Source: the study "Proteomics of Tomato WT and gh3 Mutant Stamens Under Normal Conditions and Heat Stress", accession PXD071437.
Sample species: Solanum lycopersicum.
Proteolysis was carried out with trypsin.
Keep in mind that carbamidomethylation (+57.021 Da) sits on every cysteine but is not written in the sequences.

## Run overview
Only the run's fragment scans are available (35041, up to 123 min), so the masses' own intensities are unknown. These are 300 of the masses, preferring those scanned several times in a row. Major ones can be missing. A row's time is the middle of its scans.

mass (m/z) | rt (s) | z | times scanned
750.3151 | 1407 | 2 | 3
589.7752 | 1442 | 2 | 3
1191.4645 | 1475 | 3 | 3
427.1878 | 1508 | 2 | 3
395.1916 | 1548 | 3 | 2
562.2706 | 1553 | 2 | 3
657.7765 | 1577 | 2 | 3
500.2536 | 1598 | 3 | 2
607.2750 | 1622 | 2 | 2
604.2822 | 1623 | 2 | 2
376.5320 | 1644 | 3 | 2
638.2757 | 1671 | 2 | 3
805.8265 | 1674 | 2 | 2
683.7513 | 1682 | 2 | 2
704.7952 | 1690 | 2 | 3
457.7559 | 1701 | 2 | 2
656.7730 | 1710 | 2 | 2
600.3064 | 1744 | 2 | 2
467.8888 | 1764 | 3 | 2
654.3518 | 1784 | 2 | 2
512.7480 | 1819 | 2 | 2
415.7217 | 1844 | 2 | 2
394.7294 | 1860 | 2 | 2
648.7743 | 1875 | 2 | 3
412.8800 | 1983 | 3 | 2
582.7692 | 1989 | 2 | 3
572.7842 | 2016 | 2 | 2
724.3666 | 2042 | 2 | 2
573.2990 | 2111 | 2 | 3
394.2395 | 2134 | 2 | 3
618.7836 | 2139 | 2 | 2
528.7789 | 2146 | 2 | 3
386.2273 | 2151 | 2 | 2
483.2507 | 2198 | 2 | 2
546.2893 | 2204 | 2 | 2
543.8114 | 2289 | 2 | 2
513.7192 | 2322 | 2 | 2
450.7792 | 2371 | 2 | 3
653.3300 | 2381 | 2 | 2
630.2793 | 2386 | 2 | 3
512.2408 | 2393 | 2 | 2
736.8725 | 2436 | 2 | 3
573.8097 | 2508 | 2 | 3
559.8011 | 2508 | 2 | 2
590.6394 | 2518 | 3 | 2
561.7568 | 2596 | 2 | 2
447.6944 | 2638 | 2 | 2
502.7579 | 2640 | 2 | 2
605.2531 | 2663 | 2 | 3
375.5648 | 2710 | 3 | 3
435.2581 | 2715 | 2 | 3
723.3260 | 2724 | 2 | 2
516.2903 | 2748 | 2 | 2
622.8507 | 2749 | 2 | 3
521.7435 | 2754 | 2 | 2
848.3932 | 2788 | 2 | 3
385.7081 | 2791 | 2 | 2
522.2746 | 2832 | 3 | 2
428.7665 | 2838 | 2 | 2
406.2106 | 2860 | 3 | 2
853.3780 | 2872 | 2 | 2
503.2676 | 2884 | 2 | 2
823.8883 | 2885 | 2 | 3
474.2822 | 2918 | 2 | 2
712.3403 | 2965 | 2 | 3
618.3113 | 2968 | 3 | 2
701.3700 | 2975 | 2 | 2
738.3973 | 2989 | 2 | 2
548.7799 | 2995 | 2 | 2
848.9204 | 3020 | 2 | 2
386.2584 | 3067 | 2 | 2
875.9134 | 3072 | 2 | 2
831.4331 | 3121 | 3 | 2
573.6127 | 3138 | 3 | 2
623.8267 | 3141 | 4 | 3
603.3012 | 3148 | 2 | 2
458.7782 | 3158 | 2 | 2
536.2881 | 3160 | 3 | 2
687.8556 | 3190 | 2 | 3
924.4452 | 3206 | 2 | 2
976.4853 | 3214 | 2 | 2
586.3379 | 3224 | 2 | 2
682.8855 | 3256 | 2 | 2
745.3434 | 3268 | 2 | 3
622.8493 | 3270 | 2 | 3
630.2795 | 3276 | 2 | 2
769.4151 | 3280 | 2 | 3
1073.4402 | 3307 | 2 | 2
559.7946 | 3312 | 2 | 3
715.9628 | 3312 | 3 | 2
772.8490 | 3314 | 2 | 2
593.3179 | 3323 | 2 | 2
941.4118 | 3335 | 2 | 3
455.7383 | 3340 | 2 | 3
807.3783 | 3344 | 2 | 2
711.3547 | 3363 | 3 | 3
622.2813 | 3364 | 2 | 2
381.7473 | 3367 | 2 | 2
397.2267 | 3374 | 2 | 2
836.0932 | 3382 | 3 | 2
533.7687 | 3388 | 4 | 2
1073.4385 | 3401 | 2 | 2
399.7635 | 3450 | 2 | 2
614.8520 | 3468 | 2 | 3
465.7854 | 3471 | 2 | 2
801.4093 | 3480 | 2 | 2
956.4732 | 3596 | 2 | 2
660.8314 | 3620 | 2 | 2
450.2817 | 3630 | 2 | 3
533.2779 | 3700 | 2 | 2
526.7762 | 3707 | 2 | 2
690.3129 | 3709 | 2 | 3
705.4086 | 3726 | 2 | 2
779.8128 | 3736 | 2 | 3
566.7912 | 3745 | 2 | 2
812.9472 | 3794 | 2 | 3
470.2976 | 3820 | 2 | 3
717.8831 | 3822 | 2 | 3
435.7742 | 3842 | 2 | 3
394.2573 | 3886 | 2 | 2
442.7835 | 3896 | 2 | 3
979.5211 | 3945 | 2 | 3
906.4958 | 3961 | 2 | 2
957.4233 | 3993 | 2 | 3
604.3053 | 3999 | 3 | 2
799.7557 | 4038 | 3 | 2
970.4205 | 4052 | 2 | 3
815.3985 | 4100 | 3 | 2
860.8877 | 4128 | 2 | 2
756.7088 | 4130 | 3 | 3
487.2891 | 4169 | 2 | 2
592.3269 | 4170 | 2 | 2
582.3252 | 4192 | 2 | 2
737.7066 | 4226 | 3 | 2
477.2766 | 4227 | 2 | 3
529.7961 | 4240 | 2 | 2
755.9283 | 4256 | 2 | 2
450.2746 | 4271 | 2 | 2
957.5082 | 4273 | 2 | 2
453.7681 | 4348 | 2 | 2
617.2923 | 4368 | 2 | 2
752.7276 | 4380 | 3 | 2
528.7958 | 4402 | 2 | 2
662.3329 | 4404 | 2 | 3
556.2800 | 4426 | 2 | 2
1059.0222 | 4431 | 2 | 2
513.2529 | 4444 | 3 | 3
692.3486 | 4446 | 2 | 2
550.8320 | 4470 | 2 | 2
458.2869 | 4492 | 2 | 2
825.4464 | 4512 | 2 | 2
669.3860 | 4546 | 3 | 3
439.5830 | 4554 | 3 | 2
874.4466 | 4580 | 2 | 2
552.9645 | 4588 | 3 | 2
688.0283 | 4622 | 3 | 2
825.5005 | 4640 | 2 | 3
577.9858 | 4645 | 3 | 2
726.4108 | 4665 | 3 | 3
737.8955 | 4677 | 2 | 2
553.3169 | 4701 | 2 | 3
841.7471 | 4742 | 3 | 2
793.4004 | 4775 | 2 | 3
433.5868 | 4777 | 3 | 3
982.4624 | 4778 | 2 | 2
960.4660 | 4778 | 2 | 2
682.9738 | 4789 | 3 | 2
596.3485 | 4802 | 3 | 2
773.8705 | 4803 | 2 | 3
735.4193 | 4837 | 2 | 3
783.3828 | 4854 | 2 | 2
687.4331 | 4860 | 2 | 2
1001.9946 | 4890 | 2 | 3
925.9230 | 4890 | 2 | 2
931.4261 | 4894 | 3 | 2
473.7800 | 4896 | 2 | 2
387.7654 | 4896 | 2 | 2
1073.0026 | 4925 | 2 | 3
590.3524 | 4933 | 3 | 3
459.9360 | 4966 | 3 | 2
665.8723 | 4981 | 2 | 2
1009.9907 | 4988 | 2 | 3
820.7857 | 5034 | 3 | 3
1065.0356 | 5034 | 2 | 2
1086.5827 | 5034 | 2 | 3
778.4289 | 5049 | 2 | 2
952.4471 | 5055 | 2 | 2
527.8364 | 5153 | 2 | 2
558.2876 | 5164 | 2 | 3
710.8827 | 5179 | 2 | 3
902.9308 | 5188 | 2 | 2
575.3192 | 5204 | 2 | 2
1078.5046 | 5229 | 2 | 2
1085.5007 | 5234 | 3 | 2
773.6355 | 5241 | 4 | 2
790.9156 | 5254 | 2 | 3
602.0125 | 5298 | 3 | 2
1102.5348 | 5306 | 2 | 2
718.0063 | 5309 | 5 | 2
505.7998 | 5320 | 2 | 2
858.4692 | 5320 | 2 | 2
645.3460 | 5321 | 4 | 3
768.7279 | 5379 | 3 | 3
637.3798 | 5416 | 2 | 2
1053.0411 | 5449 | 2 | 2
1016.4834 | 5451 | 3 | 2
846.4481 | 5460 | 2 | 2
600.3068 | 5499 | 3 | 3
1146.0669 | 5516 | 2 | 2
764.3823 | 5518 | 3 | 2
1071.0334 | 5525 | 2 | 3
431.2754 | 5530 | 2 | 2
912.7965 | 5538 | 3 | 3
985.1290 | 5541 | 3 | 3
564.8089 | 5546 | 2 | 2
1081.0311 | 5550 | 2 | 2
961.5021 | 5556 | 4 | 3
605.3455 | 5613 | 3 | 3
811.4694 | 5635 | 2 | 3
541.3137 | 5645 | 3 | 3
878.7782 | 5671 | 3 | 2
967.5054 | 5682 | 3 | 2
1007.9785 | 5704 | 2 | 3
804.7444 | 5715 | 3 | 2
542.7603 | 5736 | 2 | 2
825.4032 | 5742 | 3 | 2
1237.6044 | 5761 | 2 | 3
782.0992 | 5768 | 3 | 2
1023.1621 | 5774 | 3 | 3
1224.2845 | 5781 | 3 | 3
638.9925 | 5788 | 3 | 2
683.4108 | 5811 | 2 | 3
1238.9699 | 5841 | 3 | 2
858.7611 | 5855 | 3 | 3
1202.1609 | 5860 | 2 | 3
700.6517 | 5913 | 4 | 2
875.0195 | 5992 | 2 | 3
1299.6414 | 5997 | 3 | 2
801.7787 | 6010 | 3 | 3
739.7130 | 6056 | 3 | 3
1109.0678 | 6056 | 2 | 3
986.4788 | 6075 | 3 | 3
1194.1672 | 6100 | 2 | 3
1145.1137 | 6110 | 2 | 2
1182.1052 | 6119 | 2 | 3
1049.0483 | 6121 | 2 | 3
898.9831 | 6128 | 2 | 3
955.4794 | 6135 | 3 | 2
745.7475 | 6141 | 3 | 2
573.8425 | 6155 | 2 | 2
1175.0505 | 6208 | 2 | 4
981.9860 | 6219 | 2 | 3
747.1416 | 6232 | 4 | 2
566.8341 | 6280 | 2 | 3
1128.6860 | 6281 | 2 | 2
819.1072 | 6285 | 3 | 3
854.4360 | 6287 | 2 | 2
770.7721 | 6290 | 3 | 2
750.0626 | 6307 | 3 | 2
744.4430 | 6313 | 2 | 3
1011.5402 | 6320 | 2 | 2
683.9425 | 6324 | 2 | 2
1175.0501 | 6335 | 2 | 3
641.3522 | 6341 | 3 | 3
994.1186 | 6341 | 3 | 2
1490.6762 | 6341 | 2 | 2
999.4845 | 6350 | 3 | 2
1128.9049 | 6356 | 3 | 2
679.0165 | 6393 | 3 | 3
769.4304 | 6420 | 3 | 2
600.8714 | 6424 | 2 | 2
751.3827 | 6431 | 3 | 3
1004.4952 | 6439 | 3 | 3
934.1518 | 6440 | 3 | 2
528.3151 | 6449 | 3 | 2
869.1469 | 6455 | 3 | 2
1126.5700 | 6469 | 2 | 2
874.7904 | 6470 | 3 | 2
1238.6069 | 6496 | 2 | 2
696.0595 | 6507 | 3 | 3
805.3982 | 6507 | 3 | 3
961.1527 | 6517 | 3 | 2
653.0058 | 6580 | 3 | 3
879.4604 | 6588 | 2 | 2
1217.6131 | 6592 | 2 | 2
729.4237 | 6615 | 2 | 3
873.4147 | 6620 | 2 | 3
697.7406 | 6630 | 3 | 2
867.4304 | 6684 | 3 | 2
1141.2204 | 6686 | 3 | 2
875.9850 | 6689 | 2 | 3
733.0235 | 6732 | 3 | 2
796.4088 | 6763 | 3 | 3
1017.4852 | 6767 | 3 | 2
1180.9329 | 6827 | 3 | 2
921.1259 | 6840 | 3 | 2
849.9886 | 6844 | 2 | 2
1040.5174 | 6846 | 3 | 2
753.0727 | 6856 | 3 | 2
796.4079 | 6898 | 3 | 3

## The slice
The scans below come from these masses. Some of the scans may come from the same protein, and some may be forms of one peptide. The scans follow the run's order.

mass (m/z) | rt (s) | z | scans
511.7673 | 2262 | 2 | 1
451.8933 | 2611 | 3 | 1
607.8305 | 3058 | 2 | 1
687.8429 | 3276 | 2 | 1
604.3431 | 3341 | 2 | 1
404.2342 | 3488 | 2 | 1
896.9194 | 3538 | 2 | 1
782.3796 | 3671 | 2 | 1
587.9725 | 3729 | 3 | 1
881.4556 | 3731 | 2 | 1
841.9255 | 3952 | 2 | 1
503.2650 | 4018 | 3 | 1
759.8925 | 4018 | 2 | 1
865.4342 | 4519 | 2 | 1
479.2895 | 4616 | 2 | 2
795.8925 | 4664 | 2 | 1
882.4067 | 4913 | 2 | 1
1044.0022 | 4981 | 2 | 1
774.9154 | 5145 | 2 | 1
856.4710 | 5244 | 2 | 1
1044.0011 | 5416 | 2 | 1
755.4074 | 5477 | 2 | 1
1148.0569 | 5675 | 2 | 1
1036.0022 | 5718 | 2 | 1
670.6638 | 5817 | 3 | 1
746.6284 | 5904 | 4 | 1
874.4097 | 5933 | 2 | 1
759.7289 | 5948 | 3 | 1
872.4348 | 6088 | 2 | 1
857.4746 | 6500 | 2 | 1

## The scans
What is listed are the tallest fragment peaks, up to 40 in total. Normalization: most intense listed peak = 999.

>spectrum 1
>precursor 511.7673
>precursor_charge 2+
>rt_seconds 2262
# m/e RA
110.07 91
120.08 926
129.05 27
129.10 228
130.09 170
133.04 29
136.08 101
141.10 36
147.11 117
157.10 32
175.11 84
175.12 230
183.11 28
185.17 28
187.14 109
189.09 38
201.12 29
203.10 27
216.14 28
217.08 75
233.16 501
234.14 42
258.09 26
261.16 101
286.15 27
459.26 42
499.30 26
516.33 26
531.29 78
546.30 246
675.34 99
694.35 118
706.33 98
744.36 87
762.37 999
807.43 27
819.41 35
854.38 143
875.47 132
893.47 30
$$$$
Explained peaks: imm F = 120.08, internal GV-CO = 129.10, internal GV = 157.10, y1 = 175.12, internal LS-H2O = 183.11, internal SE-CO = 189.09, internal LS = 201.12, internal SE = 217.08, a2 = 233.16, b2 = 261.16, y2-NH3 = 286.15, y4 = 459.26, y5 = 546.30, y6 = 675.34, y7-H2O = 744.36, y7 = 762.37
Match: FLSESGVQR (99%)
Source protein: UDP-glucose:glycoprotein glucosyltransferase (A0A3Q7EQ66)

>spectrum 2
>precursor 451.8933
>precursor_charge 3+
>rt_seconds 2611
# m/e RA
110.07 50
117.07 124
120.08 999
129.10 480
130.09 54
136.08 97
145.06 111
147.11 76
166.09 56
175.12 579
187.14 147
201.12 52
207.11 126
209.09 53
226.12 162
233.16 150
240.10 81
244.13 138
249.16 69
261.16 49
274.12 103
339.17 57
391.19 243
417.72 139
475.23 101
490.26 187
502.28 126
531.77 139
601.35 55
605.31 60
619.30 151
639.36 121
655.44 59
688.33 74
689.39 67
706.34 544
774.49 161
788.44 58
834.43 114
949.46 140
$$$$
Explained peaks: a2 = 117.07, imm F = 120.08, b2 = 145.06, y1 = 175.12, internal VT = 201.12, internal FL-CO = 233.16, internal DK = 244.13, internal FL = 261.16, b3-H2O = 274.12, y3 = 391.19, y7²⁺ = 417.72, y8²⁺ = 475.23, y4 = 490.26, y9²⁺ = 531.77, y10²⁺ = 605.31, y5 = 619.30, y6-H2O = 688.33, y6 = 706.34, y7 = 834.43, y8 = 949.46
Match: GSFLDKSEVTDR (99%)
Source protein: Acyl carrier protein (LOC101248199, A0A3Q7HHZ8)

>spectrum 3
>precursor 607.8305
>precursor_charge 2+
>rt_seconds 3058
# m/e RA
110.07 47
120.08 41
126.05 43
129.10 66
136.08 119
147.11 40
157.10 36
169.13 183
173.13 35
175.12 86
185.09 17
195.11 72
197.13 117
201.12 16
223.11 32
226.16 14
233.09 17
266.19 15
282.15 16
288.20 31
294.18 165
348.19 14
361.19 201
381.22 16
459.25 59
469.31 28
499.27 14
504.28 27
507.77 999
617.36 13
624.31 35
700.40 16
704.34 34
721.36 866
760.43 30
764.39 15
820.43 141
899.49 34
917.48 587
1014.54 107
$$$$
Explained peaks: imm Y = 136.08, internal SP-CO = 157.10, internal PV-CO = 169.13, a2 = 173.13, y1 = 175.12, internal SP = 185.09, internal PP = 195.11, internal PV = 197.13, b2 = 201.12, internal SPP = 282.15, internal PPV = 294.18, y6²⁺ = 361.19, internal SPPV = 381.22, y8²⁺ = 459.25, y9²⁺ = 507.77, y5 = 624.31, y6-NH3 = 704.34, y6 = 721.36, y7 = 820.43, y8 = 917.48, y9 = 1014.54
Match: LSPPVPSQYAR (99%)
Source protein: Fatty acid hydroperoxide lyase, chloroplastic (HPL, K4CF70)

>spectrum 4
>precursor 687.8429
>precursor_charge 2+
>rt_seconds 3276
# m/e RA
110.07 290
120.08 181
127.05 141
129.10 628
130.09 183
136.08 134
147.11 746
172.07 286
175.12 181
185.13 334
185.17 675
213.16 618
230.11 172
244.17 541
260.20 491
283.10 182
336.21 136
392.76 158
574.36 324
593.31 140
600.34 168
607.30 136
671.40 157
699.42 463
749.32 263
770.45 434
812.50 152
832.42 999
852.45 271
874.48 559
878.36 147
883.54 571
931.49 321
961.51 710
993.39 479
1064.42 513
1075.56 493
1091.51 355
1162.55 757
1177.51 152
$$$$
Explained peaks: y1-H2O = 129.10, y1-NH3 = 130.09, y1 = 147.11, b2 = 172.07, y2 = 260.20, b3-NH3 = 283.10, y5 = 574.36, y10-H2O²⁺ = 593.31, y7 = 874.48, y8 = 961.51, y9 = 1075.56
Match: GNQNSWNSNILK (99%)
Source protein: UDP-glucose:glycoprotein glucosyltransferase (A0A3Q7EQ66)

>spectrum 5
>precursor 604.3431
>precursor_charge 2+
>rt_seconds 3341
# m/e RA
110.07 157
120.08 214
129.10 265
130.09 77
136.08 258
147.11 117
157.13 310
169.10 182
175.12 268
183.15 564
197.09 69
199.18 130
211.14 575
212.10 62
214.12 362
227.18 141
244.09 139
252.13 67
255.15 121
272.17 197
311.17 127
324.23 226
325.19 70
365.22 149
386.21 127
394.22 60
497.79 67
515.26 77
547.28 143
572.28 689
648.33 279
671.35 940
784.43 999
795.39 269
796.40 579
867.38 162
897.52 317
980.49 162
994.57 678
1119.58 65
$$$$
Explained peaks: y1 = 175.12, internal PL-CO = 183.15, b2-NH3 = 197.09, internal LL-CO = 199.18, internal PL = 211.14, internal NP = 212.10, b2 = 214.12, internal LL = 227.18, internal EN = 244.09, y2-NH3 = 255.15, y2 = 272.17, b3 = 311.17, internal PLL = 324.23, internal NPL = 325.19, y3 = 386.21, y9²⁺ = 497.79, y4 = 515.26, y5 = 572.28, y6 = 671.35, y7 = 784.43, y8 = 897.52, y9 = 994.57
Match: VNPLLVGENPR (99%)
Source protein: UDP-glucose:glycoprotein glucosyltransferase (A0A3Q7EQ66)

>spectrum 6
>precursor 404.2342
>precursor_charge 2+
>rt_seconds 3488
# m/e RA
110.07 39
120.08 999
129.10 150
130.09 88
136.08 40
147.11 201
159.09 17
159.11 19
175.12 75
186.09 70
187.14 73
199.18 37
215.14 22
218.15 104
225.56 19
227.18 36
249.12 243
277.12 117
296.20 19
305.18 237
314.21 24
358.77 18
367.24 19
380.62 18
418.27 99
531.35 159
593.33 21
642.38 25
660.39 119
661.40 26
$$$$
Explained peaks: imm F = 120.08, y1-H2O = 129.10, y1-NH3 = 130.09, y1 = 147.11, internal LL-CO = 199.18, y2 = 218.15, internal LL = 227.18, a2 = 249.12, b2 = 277.12, internal LLS-H2O = 296.20, y3 = 305.18, internal LLS = 314.21, y4 = 418.27, y5 = 531.35, y6-H2O = 642.38, y6 = 660.39
Match: FELLSAK (99%)
Source protein: UDP-glucose:glycoprotein glucosyltransferase (A0A3Q7EQ66)

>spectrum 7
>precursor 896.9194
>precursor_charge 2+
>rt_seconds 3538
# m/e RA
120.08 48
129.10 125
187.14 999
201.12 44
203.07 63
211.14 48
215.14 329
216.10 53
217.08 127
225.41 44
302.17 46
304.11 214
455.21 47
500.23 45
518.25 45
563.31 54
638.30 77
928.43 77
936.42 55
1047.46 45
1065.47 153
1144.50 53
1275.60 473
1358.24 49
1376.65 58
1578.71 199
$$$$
Explained peaks: a2 = 187.14, internal IS = 201.12, internal SD = 203.07, internal PL = 211.14, b2 = 215.14, internal DT = 217.08, b3 = 302.17, internal SDT = 304.11, internal PLED = 455.21, b5-H2O = 500.23, b5 = 518.25, y5 = 563.31, y11²⁺ = 638.30, y8 = 936.42, y9-H2O = 1047.46, y9 = 1065.47, y11 = 1275.60, y12 = 1376.65, y14 = 1578.71
Match: TISDTPLEDEESKSEL (90%)
Source protein: UDP-glucose:glycoprotein glucosyltransferase (A0A3Q7EQ66)

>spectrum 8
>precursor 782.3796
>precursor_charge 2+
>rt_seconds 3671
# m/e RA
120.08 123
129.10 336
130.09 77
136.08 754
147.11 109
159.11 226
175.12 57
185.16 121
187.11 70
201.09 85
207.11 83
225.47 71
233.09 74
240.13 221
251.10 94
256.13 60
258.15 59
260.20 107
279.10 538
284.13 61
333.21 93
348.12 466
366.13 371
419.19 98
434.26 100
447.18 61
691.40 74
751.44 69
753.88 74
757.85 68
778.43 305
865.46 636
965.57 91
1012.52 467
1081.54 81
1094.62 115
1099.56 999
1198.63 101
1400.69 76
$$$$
Explained peaks: imm F = 120.08, y1-H2O = 129.10, y1-NH3 = 130.09, imm Y = 136.08, y1 = 147.11, internal SV-CO = 159.11, internal SV = 187.11, internal GSL-H2O = 240.13, a2 = 251.10, internal GSL = 258.15, b2 = 279.10, y3 = 333.21, b3-H2O = 348.12, b3 = 366.13, y4 = 434.26, b4-H2O = 447.18, y7 = 691.40, y8 = 778.43, y9 = 865.46, y10 = 1012.52, y11-H2O = 1081.54, y11 = 1099.56, y12 = 1198.63, y14 = 1400.69
Match: YDSVSFSSGSLTSVK (99%)
Source protein: Fatty acid hydroperoxide lyase, chloroplastic (HPL, K4CF70)

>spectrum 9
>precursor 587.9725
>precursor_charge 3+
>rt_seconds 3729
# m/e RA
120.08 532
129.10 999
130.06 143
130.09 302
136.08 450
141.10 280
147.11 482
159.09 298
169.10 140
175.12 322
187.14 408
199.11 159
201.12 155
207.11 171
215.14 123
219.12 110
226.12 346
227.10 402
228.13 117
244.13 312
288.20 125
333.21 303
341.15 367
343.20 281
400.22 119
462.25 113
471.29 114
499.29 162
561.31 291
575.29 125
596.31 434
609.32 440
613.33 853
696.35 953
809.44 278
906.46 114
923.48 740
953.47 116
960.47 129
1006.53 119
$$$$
Explained peaks: imm F = 120.08, y1-H2O = 129.10, y1-NH3 = 130.09, y1 = 147.11, internal LS = 201.12, b2-H2O = 226.12, b2-NH3 = 227.10, internal NL = 228.13, b2 = 244.13, y3 = 333.21, internal NPE = 341.15, b3 = 343.20, b4 = 400.22, y4 = 462.25, a5 = 471.29, b5 = 499.29, y10²⁺ = 575.29, b6-NH3 = 596.31, y5 = 609.32, b6 = 613.33, y6 = 696.35, y7 = 809.44, y8-NH3 = 906.46, y8 = 923.48, b9 = 953.47
Match: DKVGVNPENLSFESVK (99%)
Source protein: Fatty acid hydroperoxide lyase, chloroplastic (HPL, K4CF70)

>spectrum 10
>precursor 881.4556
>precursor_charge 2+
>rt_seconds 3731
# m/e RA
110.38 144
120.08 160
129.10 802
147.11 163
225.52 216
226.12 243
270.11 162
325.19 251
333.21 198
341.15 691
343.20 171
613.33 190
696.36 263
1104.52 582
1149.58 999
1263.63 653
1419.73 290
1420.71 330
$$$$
The same neutral mass as scan 9, in a different charge state and at about the same time. Recurring here: scan 9's b3, b6, y1, y3 and y6.
Explained peaks: imm F = 120.08, y1-H2O = 129.10, y1 = 147.11, b2-H2O = 226.12, b3-H2O = 325.19, y3 = 333.21, internal NPE = 341.15, b3 = 343.20, b6 = 613.33, y6 = 696.36, y10 = 1149.58, y11 = 1263.63, y13 = 1419.73
Match: DKVGVNPENLSFESVK (90%)
Source protein: Fatty acid hydroperoxide lyase, chloroplastic (HPL, K4CF70)

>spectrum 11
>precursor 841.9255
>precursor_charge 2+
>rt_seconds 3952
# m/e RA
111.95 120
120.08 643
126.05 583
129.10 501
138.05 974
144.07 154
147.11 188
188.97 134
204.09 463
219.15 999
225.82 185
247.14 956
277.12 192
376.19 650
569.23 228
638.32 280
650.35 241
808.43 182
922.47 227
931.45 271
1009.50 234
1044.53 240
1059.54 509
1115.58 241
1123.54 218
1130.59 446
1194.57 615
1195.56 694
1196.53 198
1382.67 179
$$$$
Explained peaks: imm F = 120.08, y1-H2O = 129.10, y1 = 147.11, a2 = 219.15, b2 = 247.14, internal FE = 277.12, b3 = 376.19, y6 = 638.32, y8 = 808.43, y9 = 922.47, y10 = 1009.50, y11-CH4SO = 1059.54, y11 = 1123.54, y12-CH4SO = 1130.59
Match: VFELANSNGLSSM[Oxidation]GLK (99%)
Source protein: UDP-glucose:glycoprotein glucosyltransferase (A0A3Q7EQ66)

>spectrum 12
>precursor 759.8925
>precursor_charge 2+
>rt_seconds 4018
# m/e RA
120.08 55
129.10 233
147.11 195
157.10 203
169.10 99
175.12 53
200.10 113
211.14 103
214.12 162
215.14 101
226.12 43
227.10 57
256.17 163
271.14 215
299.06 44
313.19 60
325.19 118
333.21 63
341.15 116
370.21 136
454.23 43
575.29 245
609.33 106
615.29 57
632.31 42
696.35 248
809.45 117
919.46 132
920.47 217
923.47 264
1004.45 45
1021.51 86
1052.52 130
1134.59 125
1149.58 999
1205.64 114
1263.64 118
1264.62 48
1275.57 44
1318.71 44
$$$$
Compared with scan 9, this peptide measures about 243.13 Da lighter. The peaks in common include that scan's y1, y3, y5, y6, y7 and y10²⁺. Moved by the same mass: that scan's b4 to 157.10 (b2 here), b5 to 256.17 (b3 here), b6 to 370.21 (b4 here).
Explained peaks: imm F = 120.08, a2 = 129.10, y1 = 147.11, b2 = 157.10, internal VN = 214.12, internal PE = 227.10, b3 = 256.17, internal GVN = 271.14, y3 = 333.21, internal NPE = 341.15, b4 = 370.21, y10²⁺ = 575.29, y5 = 609.33, y11²⁺ = 632.31, y6 = 696.35, y7 = 809.45, y9 = 1052.52, y10 = 1149.58
Match: VGVNPENLSFESVK (99%)
Source protein: Fatty acid hydroperoxide lyase, chloroplastic (HPL, K4CF70)

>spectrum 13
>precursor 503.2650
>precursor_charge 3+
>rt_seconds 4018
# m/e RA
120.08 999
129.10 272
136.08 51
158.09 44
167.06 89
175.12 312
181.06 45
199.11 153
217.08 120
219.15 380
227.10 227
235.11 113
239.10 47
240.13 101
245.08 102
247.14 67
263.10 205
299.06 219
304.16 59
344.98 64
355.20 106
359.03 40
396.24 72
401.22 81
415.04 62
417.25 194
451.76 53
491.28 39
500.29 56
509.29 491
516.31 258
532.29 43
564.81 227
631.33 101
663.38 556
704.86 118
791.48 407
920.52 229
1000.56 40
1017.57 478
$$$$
Explained peaks: imm F = 120.08, y1-NH3 = 158.09, y1 = 175.12, internal EP-CO = 199.11, internal DE-CO = 217.08, a2 = 219.15, internal EP = 227.10, internal FD-CO = 235.11, internal DE = 245.08, b2 = 247.14, internal FD = 263.10, y2 = 304.16, internal PEK = 355.20, y6²⁺ = 396.24, y3 = 417.25, y7-H2O²⁺ = 451.76, y8-H2O²⁺ = 500.29, y8²⁺ = 509.29, y4 = 516.31, y9-H2O²⁺ = 564.81, y10²⁺ = 631.33, y5 = 663.38, y11²⁺ = 704.86, y6 = 791.48, y7 = 920.52, y8-NH3 = 1000.56, y8 = 1017.57
Match: VFDEPEKFVLER (99%)
Source protein: Fatty acid hydroperoxide lyase, chloroplastic (HPL, K4CF70)

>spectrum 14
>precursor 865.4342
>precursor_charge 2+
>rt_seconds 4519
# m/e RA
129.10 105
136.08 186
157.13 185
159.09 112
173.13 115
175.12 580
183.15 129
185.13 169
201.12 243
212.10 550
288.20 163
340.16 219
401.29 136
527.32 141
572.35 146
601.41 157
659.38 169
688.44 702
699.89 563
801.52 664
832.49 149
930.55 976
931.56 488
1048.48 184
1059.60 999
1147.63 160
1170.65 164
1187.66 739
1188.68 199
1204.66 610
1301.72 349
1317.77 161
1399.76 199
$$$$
Explained peaks: internal LS-CO = 173.13, y1 = 175.12, internal LS = 201.12, internal PN = 212.10, y2 = 288.20, internal PNQ = 340.16, y3 = 401.29, y5 = 601.41, y6 = 688.44, y12²⁺ = 699.89, y7 = 801.52, y8 = 930.55, y9 = 1059.60, y10-NH3 = 1170.65, y10 = 1187.66, y11 = 1301.72
Match: EDSPNQEELSSLIIR (99%)
Source protein: UDP-glucose:glycoprotein glucosyltransferase (A0A3Q7EQ66)

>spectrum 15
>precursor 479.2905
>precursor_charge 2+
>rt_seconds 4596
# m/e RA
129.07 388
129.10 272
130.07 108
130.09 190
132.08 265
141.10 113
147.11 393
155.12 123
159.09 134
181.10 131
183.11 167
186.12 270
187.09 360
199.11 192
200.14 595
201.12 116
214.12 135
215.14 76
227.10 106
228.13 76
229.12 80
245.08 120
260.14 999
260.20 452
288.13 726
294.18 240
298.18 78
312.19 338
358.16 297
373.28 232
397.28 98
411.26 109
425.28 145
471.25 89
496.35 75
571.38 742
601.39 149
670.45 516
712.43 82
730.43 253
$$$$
Explained peaks: y1-H2O = 129.10, y1-NH3 = 130.09, y1 = 147.11, imm W = 159.09, internal PT-H2O = 181.10, internal PT = 199.11, internal TL = 215.14, a2 = 260.14, y2 = 260.20, b2 = 288.13, internal PTL-H2O = 294.18, internal VPT = 298.18, internal PTL = 312.19, y3 = 373.28, internal VPTL = 411.26, y5 = 571.38, y6 = 670.45
Match: TWVPTLLK (99%)
Source protein: Fatty acid hydroperoxide lyase, chloroplastic (HPL, K4CF70)

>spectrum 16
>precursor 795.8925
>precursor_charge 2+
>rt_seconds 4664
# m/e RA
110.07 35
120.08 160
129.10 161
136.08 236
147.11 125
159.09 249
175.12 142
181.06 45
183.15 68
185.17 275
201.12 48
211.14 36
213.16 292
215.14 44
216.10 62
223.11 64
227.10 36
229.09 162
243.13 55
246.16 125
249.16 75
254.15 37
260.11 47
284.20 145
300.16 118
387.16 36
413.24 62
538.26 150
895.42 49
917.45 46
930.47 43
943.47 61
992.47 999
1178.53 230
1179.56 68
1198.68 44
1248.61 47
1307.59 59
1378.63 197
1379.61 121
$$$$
Explained peaks: imm Y = 136.08, imm W = 159.09, y1 = 175.12, a2 = 185.17, b2 = 213.16, internal EL-CO = 215.14, internal PE = 227.10, internal EL = 243.13, y2 = 246.16, b3 = 284.20, internal VAE = 300.16, b4 = 413.24, y4 = 538.26, y7 = 895.42, y8 = 992.47, y10 = 1307.59, y11 = 1378.63
Match: IVAEWPELDYEAR (99%)
Source protein: UDP-glucose:glycoprotein glucosyltransferase (A0A3Q7EQ66)

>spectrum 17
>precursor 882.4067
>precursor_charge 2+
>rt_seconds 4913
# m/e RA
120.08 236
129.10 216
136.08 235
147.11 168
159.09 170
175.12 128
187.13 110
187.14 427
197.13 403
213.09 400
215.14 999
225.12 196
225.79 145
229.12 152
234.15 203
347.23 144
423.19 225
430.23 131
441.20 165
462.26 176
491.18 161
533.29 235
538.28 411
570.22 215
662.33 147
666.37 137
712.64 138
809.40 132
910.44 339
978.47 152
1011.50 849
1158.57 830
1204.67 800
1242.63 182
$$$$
Explained peaks: imm F = 120.08, y1-H2O = 129.10, y1 = 147.11, a2 = 215.14, b2-H2O = 225.12, internal LD = 229.12, y2 = 234.15, y3 = 347.23, b4-H2O = 441.20, y4 = 462.26, y5 = 533.29, y6 = 662.33, y7 = 809.40, y8 = 910.44, y9 = 1011.50, y10 = 1158.57
Match: ELDTM[Oxidation]FTTFEADLSK (99%)
Source protein: Fatty acid hydroperoxide lyase, chloroplastic (HPL, K4CF70)

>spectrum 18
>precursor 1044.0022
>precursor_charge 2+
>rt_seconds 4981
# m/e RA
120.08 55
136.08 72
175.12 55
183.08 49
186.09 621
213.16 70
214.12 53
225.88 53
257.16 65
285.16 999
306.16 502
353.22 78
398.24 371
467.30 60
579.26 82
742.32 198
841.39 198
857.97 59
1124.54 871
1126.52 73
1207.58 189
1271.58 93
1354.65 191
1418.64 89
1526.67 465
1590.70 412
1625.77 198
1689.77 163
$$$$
Explained peaks: imm F = 120.08, imm Y = 136.08, y1 = 175.12, b2 = 186.09, internal VL = 213.16, internal NV = 214.12, a3 = 257.16, b3 = 285.16, y2 = 306.16, b4 = 398.24, y5 = 579.26, y6 = 742.32, y7 = 841.39, y10 = 1124.54, y11-CH4SO = 1207.58, y11 = 1271.58, y12-CH4SO = 1354.65, y12 = 1418.64, y14 = 1590.70, y15-CH4SO = 1625.77, y15 = 1689.77
Match: ANVLVGDFM[Oxidation]PSVVYTGDMR (99%)
Source protein: Fatty acid hydroperoxide lyase, chloroplastic (HPL, K4CF70)

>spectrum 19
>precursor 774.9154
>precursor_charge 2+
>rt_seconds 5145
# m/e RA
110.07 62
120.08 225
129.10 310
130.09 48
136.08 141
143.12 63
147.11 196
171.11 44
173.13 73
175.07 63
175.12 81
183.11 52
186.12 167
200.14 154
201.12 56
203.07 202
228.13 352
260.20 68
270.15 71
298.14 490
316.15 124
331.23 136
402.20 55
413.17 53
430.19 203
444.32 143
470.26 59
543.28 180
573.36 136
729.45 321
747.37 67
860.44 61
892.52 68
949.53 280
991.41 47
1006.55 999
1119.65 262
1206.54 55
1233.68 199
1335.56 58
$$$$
Explained peaks: y1-H2O = 129.10, y1-NH3 = 130.09, imm Y = 136.08, internal LG-CO = 143.12, y1 = 147.11, internal LG = 171.11, internal SL-CO = 173.13, a2 = 175.07, internal SL-H2O = 183.11, internal LN-CO = 200.14, internal SL = 201.12, b2 = 203.07, internal LN = 228.13, y2 = 260.20, b3-H2O = 298.14, b3 = 316.15, y3 = 331.23, a4 = 402.20, b4-NH3 = 413.17, b4 = 430.19, y4 = 444.32, b5 = 543.28, y5 = 573.36, y7 = 729.45, y8 = 892.52, y9 = 949.53, y10 = 1006.55, y11 = 1119.65, y12 = 1233.68
Match: DSLNLGGYGVELALK (99%)
Source protein: UDP-glucose:glycoprotein glucosyltransferase (A0A3Q7EQ66)

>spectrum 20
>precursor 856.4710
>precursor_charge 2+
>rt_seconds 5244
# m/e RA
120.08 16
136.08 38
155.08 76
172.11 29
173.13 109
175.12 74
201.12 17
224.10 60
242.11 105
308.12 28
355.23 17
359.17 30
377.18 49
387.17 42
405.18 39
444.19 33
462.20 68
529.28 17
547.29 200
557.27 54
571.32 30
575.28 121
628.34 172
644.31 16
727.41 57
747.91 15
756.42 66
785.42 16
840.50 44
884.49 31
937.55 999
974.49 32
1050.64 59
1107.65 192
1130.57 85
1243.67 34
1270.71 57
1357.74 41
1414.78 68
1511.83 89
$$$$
Explained peaks: imm Y = 136.08, internal PG = 155.08, a2 = 173.13, y1 = 175.12, b2 = 201.12, internal PGS-H2O = 224.10, internal PGS = 242.11, internal GSY = 308.12, internal PGSY = 405.18, internal PGSYG = 462.20, y5 = 571.32, internal PGSYGL = 575.28, y6 = 628.34, b7-H2O = 644.31, y7 = 727.41, y15-NH3²⁺ = 747.91, y15²⁺ = 756.42, y8 = 840.50, y9 = 937.55, y10 = 1050.64, y11 = 1107.65, y12 = 1270.71, y13 = 1357.74, y14 = 1414.78, y15 = 1511.83
Match: SIPGSYGLPLVGPIADR (99%)
Source protein: Fatty acid hydroperoxide lyase, chloroplastic (HPL, K4CF70)
Probable co-eluting peptide: LLAGLLGVESGQDAVIR, 2+, precursor 855.99. Ions: b4 = 355.23, y9 = 974.49, y11 = 1130.57, y12 = 1243.67

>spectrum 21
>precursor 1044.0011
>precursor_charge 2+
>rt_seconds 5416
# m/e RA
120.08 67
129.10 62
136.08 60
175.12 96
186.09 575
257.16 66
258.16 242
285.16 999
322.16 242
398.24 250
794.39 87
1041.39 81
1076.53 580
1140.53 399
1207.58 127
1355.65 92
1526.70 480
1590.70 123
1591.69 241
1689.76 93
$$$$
The same precursor as scan 18, but 7 min later. A modification may sit on another residue here, which would move the fragments between the two sites. Recurring here: that scan's b2, b3, b4, y1, y14 and y15.
Explained peaks: imm F = 120.08, imm Y = 136.08, y1 = 175.12, b2 = 186.09, a3 = 257.16, y2-CH4SO = 258.16, b3 = 285.16, y2 = 322.16, b4 = 398.24, y10-CH4SO = 1076.53, y10 = 1140.53, y11-CH4SO = 1207.58, y14-CH4SO = 1526.70, y14 = 1590.70, y15 = 1689.76
Match: ANVLVGDFMPSVVYTGDM[Oxidation]R (90%)
Source protein: Fatty acid hydroperoxide lyase, chloroplastic (HPL, K4CF70)

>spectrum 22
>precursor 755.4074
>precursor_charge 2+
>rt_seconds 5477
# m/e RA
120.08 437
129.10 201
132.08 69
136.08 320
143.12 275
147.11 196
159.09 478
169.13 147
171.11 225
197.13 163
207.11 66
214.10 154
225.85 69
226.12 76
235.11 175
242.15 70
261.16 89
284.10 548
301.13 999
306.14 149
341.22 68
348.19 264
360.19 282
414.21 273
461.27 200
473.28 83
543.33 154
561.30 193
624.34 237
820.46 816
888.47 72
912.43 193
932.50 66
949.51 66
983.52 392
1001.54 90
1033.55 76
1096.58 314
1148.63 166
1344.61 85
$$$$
Explained peaks: imm F = 120.08, y1-H2O = 129.10, a2 = 143.12, y1 = 147.11, b2 = 171.11, b3 = 242.15, y2 = 261.16, internal FLS = 348.19, b6 = 561.30, b9-NH3 = 932.50, b9 = 949.51, y9 = 1096.58
Match: GIATAFQFLSNVNK (99%)
Source protein: UDP-glucose:glycoprotein glucosyltransferase (A0A3Q7EQ66)

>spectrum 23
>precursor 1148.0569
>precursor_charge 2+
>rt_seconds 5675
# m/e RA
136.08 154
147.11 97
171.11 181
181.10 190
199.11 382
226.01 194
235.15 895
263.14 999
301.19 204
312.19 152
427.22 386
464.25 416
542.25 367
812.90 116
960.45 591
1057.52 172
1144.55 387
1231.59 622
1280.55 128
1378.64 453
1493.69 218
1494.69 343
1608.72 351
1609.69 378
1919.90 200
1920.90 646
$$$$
Explained peaks: imm Y = 136.08, y1 = 147.11, internal PT-CO = 171.11, internal PT-H2O = 181.10, internal PT = 199.11, a2 = 235.15, b2 = 263.14, y3 = 301.19, internal IPT = 312.19, internal PTLD = 427.22, y4 = 464.25, internal PTLDD = 542.25, y17²⁺ = 960.45, y9 = 1057.52, y10 = 1144.55, y11 = 1231.59, y12 = 1378.64, y13 = 1493.69, y13 M+1 = 1494.69, y14 = 1608.72, y17 = 1919.90
Match: YVIPTLDDFSSTDYTIYGPK (99%)
Source protein: UDP-glucose:glycoprotein glucosyltransferase (A0A3Q7EQ66)

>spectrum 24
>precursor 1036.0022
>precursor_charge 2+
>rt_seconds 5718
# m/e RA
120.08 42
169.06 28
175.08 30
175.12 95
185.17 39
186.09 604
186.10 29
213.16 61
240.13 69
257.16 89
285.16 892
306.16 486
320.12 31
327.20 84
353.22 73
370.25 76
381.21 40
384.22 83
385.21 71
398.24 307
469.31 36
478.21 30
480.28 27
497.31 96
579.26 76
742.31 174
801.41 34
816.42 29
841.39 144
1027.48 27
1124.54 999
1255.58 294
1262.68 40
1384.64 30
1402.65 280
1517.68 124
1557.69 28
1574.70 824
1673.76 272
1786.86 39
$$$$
Relative to scan 21, the neutral mass is about 16.00 Da lighter. Shared peaks include scan 21's b2, b3, b4 and y1. Shifted by that mass: that scan's y2 to 306.16, y10 to 1124.54, y14 to 1574.70, y15 to 1673.76.
Explained peaks: imm F = 120.08, b2-NH3 = 169.06, y1 = 175.12, internal VL-CO = 185.17, b2 = 186.09, internal VL = 213.16, a3 = 257.16, b3 = 285.16, y2 = 306.16, internal GDF = 320.12, internal NVL = 327.20, a4 = 370.25, b4-NH3 = 381.21, internal LVGD = 385.21, b4 = 398.24, a5 = 469.31, y4 = 478.21, b5-NH3 = 480.28, b5 = 497.31, y5 = 579.26, y6 = 742.31, b8 = 816.42, y7 = 841.39, y9 = 1027.48, y10 = 1124.54, y11 = 1255.58, y12-H2O = 1384.64, y12 = 1402.65, y13 = 1517.68, y14-NH3 = 1557.69, y14 = 1574.70, y15 = 1673.76, y16 = 1786.86
Match: ANVLVGDFMPSVVYTGDMR (99%)
Source protein: Fatty acid hydroperoxide lyase, chloroplastic (HPL, K4CF70)

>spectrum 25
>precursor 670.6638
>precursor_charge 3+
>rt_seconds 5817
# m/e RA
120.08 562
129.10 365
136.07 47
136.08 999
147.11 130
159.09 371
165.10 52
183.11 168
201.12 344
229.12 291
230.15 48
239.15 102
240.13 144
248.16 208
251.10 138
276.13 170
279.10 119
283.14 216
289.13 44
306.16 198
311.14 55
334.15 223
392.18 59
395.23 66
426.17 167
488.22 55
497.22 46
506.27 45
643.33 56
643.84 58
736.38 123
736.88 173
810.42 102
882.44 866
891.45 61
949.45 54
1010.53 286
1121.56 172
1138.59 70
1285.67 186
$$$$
Explained peaks: imm F = 120.08, y1-H2O = 129.10, imm Y = 136.08, y1 = 147.11, imm W = 159.09, a2 = 201.12, b2 = 229.12, y2-H2O = 230.15, y2 = 248.16, internal DY-CO = 251.10, internal FQ = 276.13, internal DY = 279.10, internal YF-CO = 283.14, internal FW-CO = 306.16, internal YF = 311.14, internal FW = 334.15, b3 = 392.18, y3 = 395.23, internal DYF = 426.17, internal PENF = 488.22, internal YFW = 497.22, y10²⁺ = 643.33, y10²⁺ M+1 = 643.84, y11²⁺ = 736.38, y11²⁺ M+1 = 736.88, y7 = 882.44, y13²⁺ = 891.45, y8 = 1010.53, y9-NH3 = 1121.56, y9 = 1138.59, y10 = 1285.67
Match: LDYFWFQKPENFFTK (99%)
Source protein: Fatty acid hydroperoxide lyase, chloroplastic (HPL, K4CF70)

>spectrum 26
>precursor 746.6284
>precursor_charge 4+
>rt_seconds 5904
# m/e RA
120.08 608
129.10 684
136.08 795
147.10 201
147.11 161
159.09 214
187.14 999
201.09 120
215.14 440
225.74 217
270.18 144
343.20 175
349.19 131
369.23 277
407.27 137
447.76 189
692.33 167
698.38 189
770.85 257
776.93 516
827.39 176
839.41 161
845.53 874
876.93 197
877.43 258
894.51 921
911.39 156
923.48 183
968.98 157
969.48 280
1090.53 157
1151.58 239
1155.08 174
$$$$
Explained peaks: imm Y = 136.08, a2 = 187.14, b2 = 215.14, b3 = 343.20, y3 = 369.23, y13²⁺ = 770.85, y14²⁺ = 827.39, y15²⁺ = 876.93, y15²⁺ M+1 = 877.43, y17²⁺ = 968.98, y17²⁺ M+1 = 969.48
Match: TLQAVYELEALVLTGHCSEKDQEPPR (90%)
Source protein: UDP-glucose:glycoprotein glucosyltransferase (A0A3Q7EQ66)

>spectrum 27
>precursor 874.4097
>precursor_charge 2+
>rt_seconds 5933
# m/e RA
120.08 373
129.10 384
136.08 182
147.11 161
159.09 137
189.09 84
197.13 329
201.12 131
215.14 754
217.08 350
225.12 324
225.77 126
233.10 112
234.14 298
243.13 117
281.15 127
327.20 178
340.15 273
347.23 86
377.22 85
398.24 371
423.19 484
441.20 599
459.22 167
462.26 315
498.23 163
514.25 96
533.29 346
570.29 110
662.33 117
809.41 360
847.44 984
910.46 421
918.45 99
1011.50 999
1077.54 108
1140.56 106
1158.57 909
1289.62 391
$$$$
Compared with scan 17, the neutral mass is about 15.99 Da lighter. The peaks in common include scan 17's y3, y4, y5, y6, y7, y8, y9 and y10.
Explained peaks: imm F = 120.08, y1-H2O = 129.10, y1 = 147.11, internal DT-CO = 189.09, internal LS = 201.12, a2 = 215.14, internal DT = 217.08, b2-H2O = 225.12, internal TM = 233.10, y2 = 234.14, b2 = 243.13, b3-H2O = 340.15, y3 = 347.23, b4-H2O = 441.20, b4 = 459.22, y4 = 462.26, y5 = 533.29, y6 = 662.33, y7 = 809.41, y8 = 910.46, y9 = 1011.50, y10-H2O = 1140.56, y10 = 1158.57, y11 = 1289.62
Match: ELDTMFTTFEADLSK (99%)
Source protein: Fatty acid hydroperoxide lyase, chloroplastic (HPL, K4CF70)

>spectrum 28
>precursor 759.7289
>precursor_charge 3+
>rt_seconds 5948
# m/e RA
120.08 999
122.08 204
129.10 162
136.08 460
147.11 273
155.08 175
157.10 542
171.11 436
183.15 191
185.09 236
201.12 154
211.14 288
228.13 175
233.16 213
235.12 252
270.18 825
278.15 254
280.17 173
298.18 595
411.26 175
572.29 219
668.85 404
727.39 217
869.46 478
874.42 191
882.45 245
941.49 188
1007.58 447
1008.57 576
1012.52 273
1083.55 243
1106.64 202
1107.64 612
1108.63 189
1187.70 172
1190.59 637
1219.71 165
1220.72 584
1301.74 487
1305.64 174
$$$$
Explained peaks: imm F = 120.08, y1-H2O = 129.10, y1 = 147.11, b2 = 171.11, b3 = 270.18, y2 = 278.15, internal PSI-H2O = 280.17, internal PSI = 298.18, y4 = 572.29, y7 = 869.46, y15²⁺ = 874.42, y10 = 1190.59, y11 = 1305.64
Match: LGVLFNSIQDPHSPSIFFMK (90%)
Source protein: UDP-glucose:glycoprotein glucosyltransferase (A0A3Q7EQ66)

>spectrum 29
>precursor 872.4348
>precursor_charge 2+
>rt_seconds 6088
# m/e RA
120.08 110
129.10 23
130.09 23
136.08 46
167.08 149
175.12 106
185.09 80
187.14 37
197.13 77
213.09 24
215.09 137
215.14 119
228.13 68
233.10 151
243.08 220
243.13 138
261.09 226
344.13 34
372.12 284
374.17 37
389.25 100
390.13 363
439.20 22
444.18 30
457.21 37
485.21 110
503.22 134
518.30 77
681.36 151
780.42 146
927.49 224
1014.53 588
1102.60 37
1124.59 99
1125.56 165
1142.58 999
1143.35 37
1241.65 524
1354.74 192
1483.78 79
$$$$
Explained peaks: imm F = 120.08, imm Y = 136.08, y1 = 175.12, internal TL-CO = 187.14, internal TL-H2O = 197.13, internal TL = 215.14, internal VQ = 228.13, a2 = 233.10, b2-H2O = 243.08, internal EL = 243.13, b2 = 261.09, b3-H2O = 372.12, internal MEL = 374.17, y3 = 389.25, b3 = 390.13, b4-H2O = 485.21, b4 = 503.22, y4 = 518.30, y5 = 681.36, y6 = 780.42, y7 = 927.49, y8 = 1014.53, y9-NH3 = 1125.56, y9 = 1142.58, y10 = 1241.65, y11 = 1354.74, y12 = 1483.78
Match: EMELVQSFVYETLR (99%)
Source protein: Fatty acid hydroperoxide lyase, chloroplastic (HPL, K4CF70)

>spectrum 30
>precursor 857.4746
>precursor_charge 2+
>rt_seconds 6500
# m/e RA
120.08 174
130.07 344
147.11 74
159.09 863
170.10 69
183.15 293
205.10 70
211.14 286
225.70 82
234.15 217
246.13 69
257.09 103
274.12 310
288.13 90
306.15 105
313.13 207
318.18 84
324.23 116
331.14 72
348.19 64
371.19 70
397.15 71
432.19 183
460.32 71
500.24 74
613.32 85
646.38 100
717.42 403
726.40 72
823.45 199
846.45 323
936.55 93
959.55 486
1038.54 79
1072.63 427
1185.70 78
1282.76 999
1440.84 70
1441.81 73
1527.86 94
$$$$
Explained peaks: y1 = 147.11, imm W = 159.09, internal PI-CO = 183.15, internal PI = 211.14, y2 = 234.15, a2 = 246.13, b2 = 274.12, b3-H2O = 313.13, internal PIL = 324.23, b3 = 331.14, internal LEAG = 371.19, b4 = 432.19, y4 = 460.32, y6 = 646.38, y7 = 717.42, y8 = 846.45, y9 = 959.55, y10 = 1072.63, y11 = 1185.70, y12 = 1282.76, y14 = 1440.84, y15 = 1527.86
Match: WSGTPILLEAGELLSK (99%)
Source protein: UDP-glucose:glycoprotein glucosyltransferase (A0A3Q7EQ66)

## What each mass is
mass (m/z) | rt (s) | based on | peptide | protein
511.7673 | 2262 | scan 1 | FLSESGVQR | UDP-glucose:glycoprotein glucosyltransferase (A0A3Q7EQ66)
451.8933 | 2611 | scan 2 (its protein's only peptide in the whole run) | GSFLDKSEVTDR | Acyl carrier protein (A0A3Q7HHZ8) (rests on one peptide)
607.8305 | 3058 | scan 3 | LSPPVPSQYAR | HPL
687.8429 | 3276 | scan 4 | GNQNSWNSNILK | UDP-glucose:glycoprotein glucosyltransferase (A0A3Q7EQ66)
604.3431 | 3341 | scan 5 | VNPLLVGENPR | UDP-glucose:glycoprotein glucosyltransferase (A0A3Q7EQ66)
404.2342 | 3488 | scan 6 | FELLSAK | UDP-glucose:glycoprotein glucosyltransferase (A0A3Q7EQ66)
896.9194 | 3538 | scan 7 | TISDTPLEDEESKSEL | UDP-glucose:glycoprotein glucosyltransferase (A0A3Q7EQ66)
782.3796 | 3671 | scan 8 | YDSVSFSSGSLTSVK | HPL
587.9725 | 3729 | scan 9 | DKVGVNPENLSFESVK | HPL
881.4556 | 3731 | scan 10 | DKVGVNPENLSFESVK | HPL
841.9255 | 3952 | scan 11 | VFELANSNGLSSM[Oxidation]GLK | UDP-glucose:glycoprotein glucosyltransferase (A0A3Q7EQ66)
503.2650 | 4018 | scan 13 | VFDEPEKFVLER | HPL
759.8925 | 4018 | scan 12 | VGVNPENLSFESVK | HPL
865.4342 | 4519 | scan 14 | EDSPNQEELSSLIIR | UDP-glucose:glycoprotein glucosyltransferase (A0A3Q7EQ66)
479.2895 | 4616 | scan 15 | TWVPTLLK | HPL
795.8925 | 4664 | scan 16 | IVAEWPELDYEAR | UDP-glucose:glycoprotein glucosyltransferase (A0A3Q7EQ66)
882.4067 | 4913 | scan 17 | ELDTM[Oxidation]FTTFEADLSK | HPL
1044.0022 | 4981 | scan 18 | ANVLVGDFM[Oxidation]PSVVYTGDMR | HPL
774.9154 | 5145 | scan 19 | DSLNLGGYGVELALK | UDP-glucose:glycoprotein glucosyltransferase (A0A3Q7EQ66)
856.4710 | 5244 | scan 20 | SIPGSYGLPLVGPIADR | HPL
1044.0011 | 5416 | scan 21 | ANVLVGDFMPSVVYTGDM[Oxidation]R | HPL
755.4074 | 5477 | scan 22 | GIATAFQFLSNVNK | UDP-glucose:glycoprotein glucosyltransferase (A0A3Q7EQ66)
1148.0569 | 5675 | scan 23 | YVIPTLDDFSSTDYTIYGPK | UDP-glucose:glycoprotein glucosyltransferase (A0A3Q7EQ66)
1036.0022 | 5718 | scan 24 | ANVLVGDFMPSVVYTGDMR | HPL
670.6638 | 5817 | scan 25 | LDYFWFQKPENFFTK | HPL
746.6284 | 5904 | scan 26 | TLQAVYELEALVLTGHCSEKDQEPPR | UDP-glucose:glycoprotein glucosyltransferase (A0A3Q7EQ66)
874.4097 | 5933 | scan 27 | ELDTMFTTFEADLSK | HPL
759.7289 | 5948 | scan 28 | LGVLFNSIQDPHSPSIFFMK | UDP-glucose:glycoprotein glucosyltransferase (A0A3Q7EQ66)
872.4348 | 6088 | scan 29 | EMELVQSFVYETLR | HPL
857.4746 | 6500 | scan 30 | WSGTPILLEAGELLSK | UDP-glucose:glycoprotein glucosyltransferase (A0A3Q7EQ66)

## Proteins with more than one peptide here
- Scans 1, 4, 5, 6, 7, 11, 14, 16, 19, 22, 23, 26, 28 and 30: 14 peptides of UDP-glucose:glycoprotein glucosyltransferase (A0A3Q7EQ66). These scans cover residues 57-72, 175-185, 296-310, 604-618, 628-641, 753-761, 841-860, 908-923, 1038-1044, 1109-1128, 1174-1199, 1306-1317, 1582-1594 and 1620-1635 of its 1635 residues.
- Scans 3, 8, 9, 10, 12, 13, 15, 17, 18, 20, 21, 24, 25, 27 and 29: 11 peptides of Fatty acid hydroperoxide lyase, chloroplastic (HPL, K4CF70). These scans cover residues 18-49, 98-116, 145-167, 321-361, 396-407 and 459-473 of its 476 residues.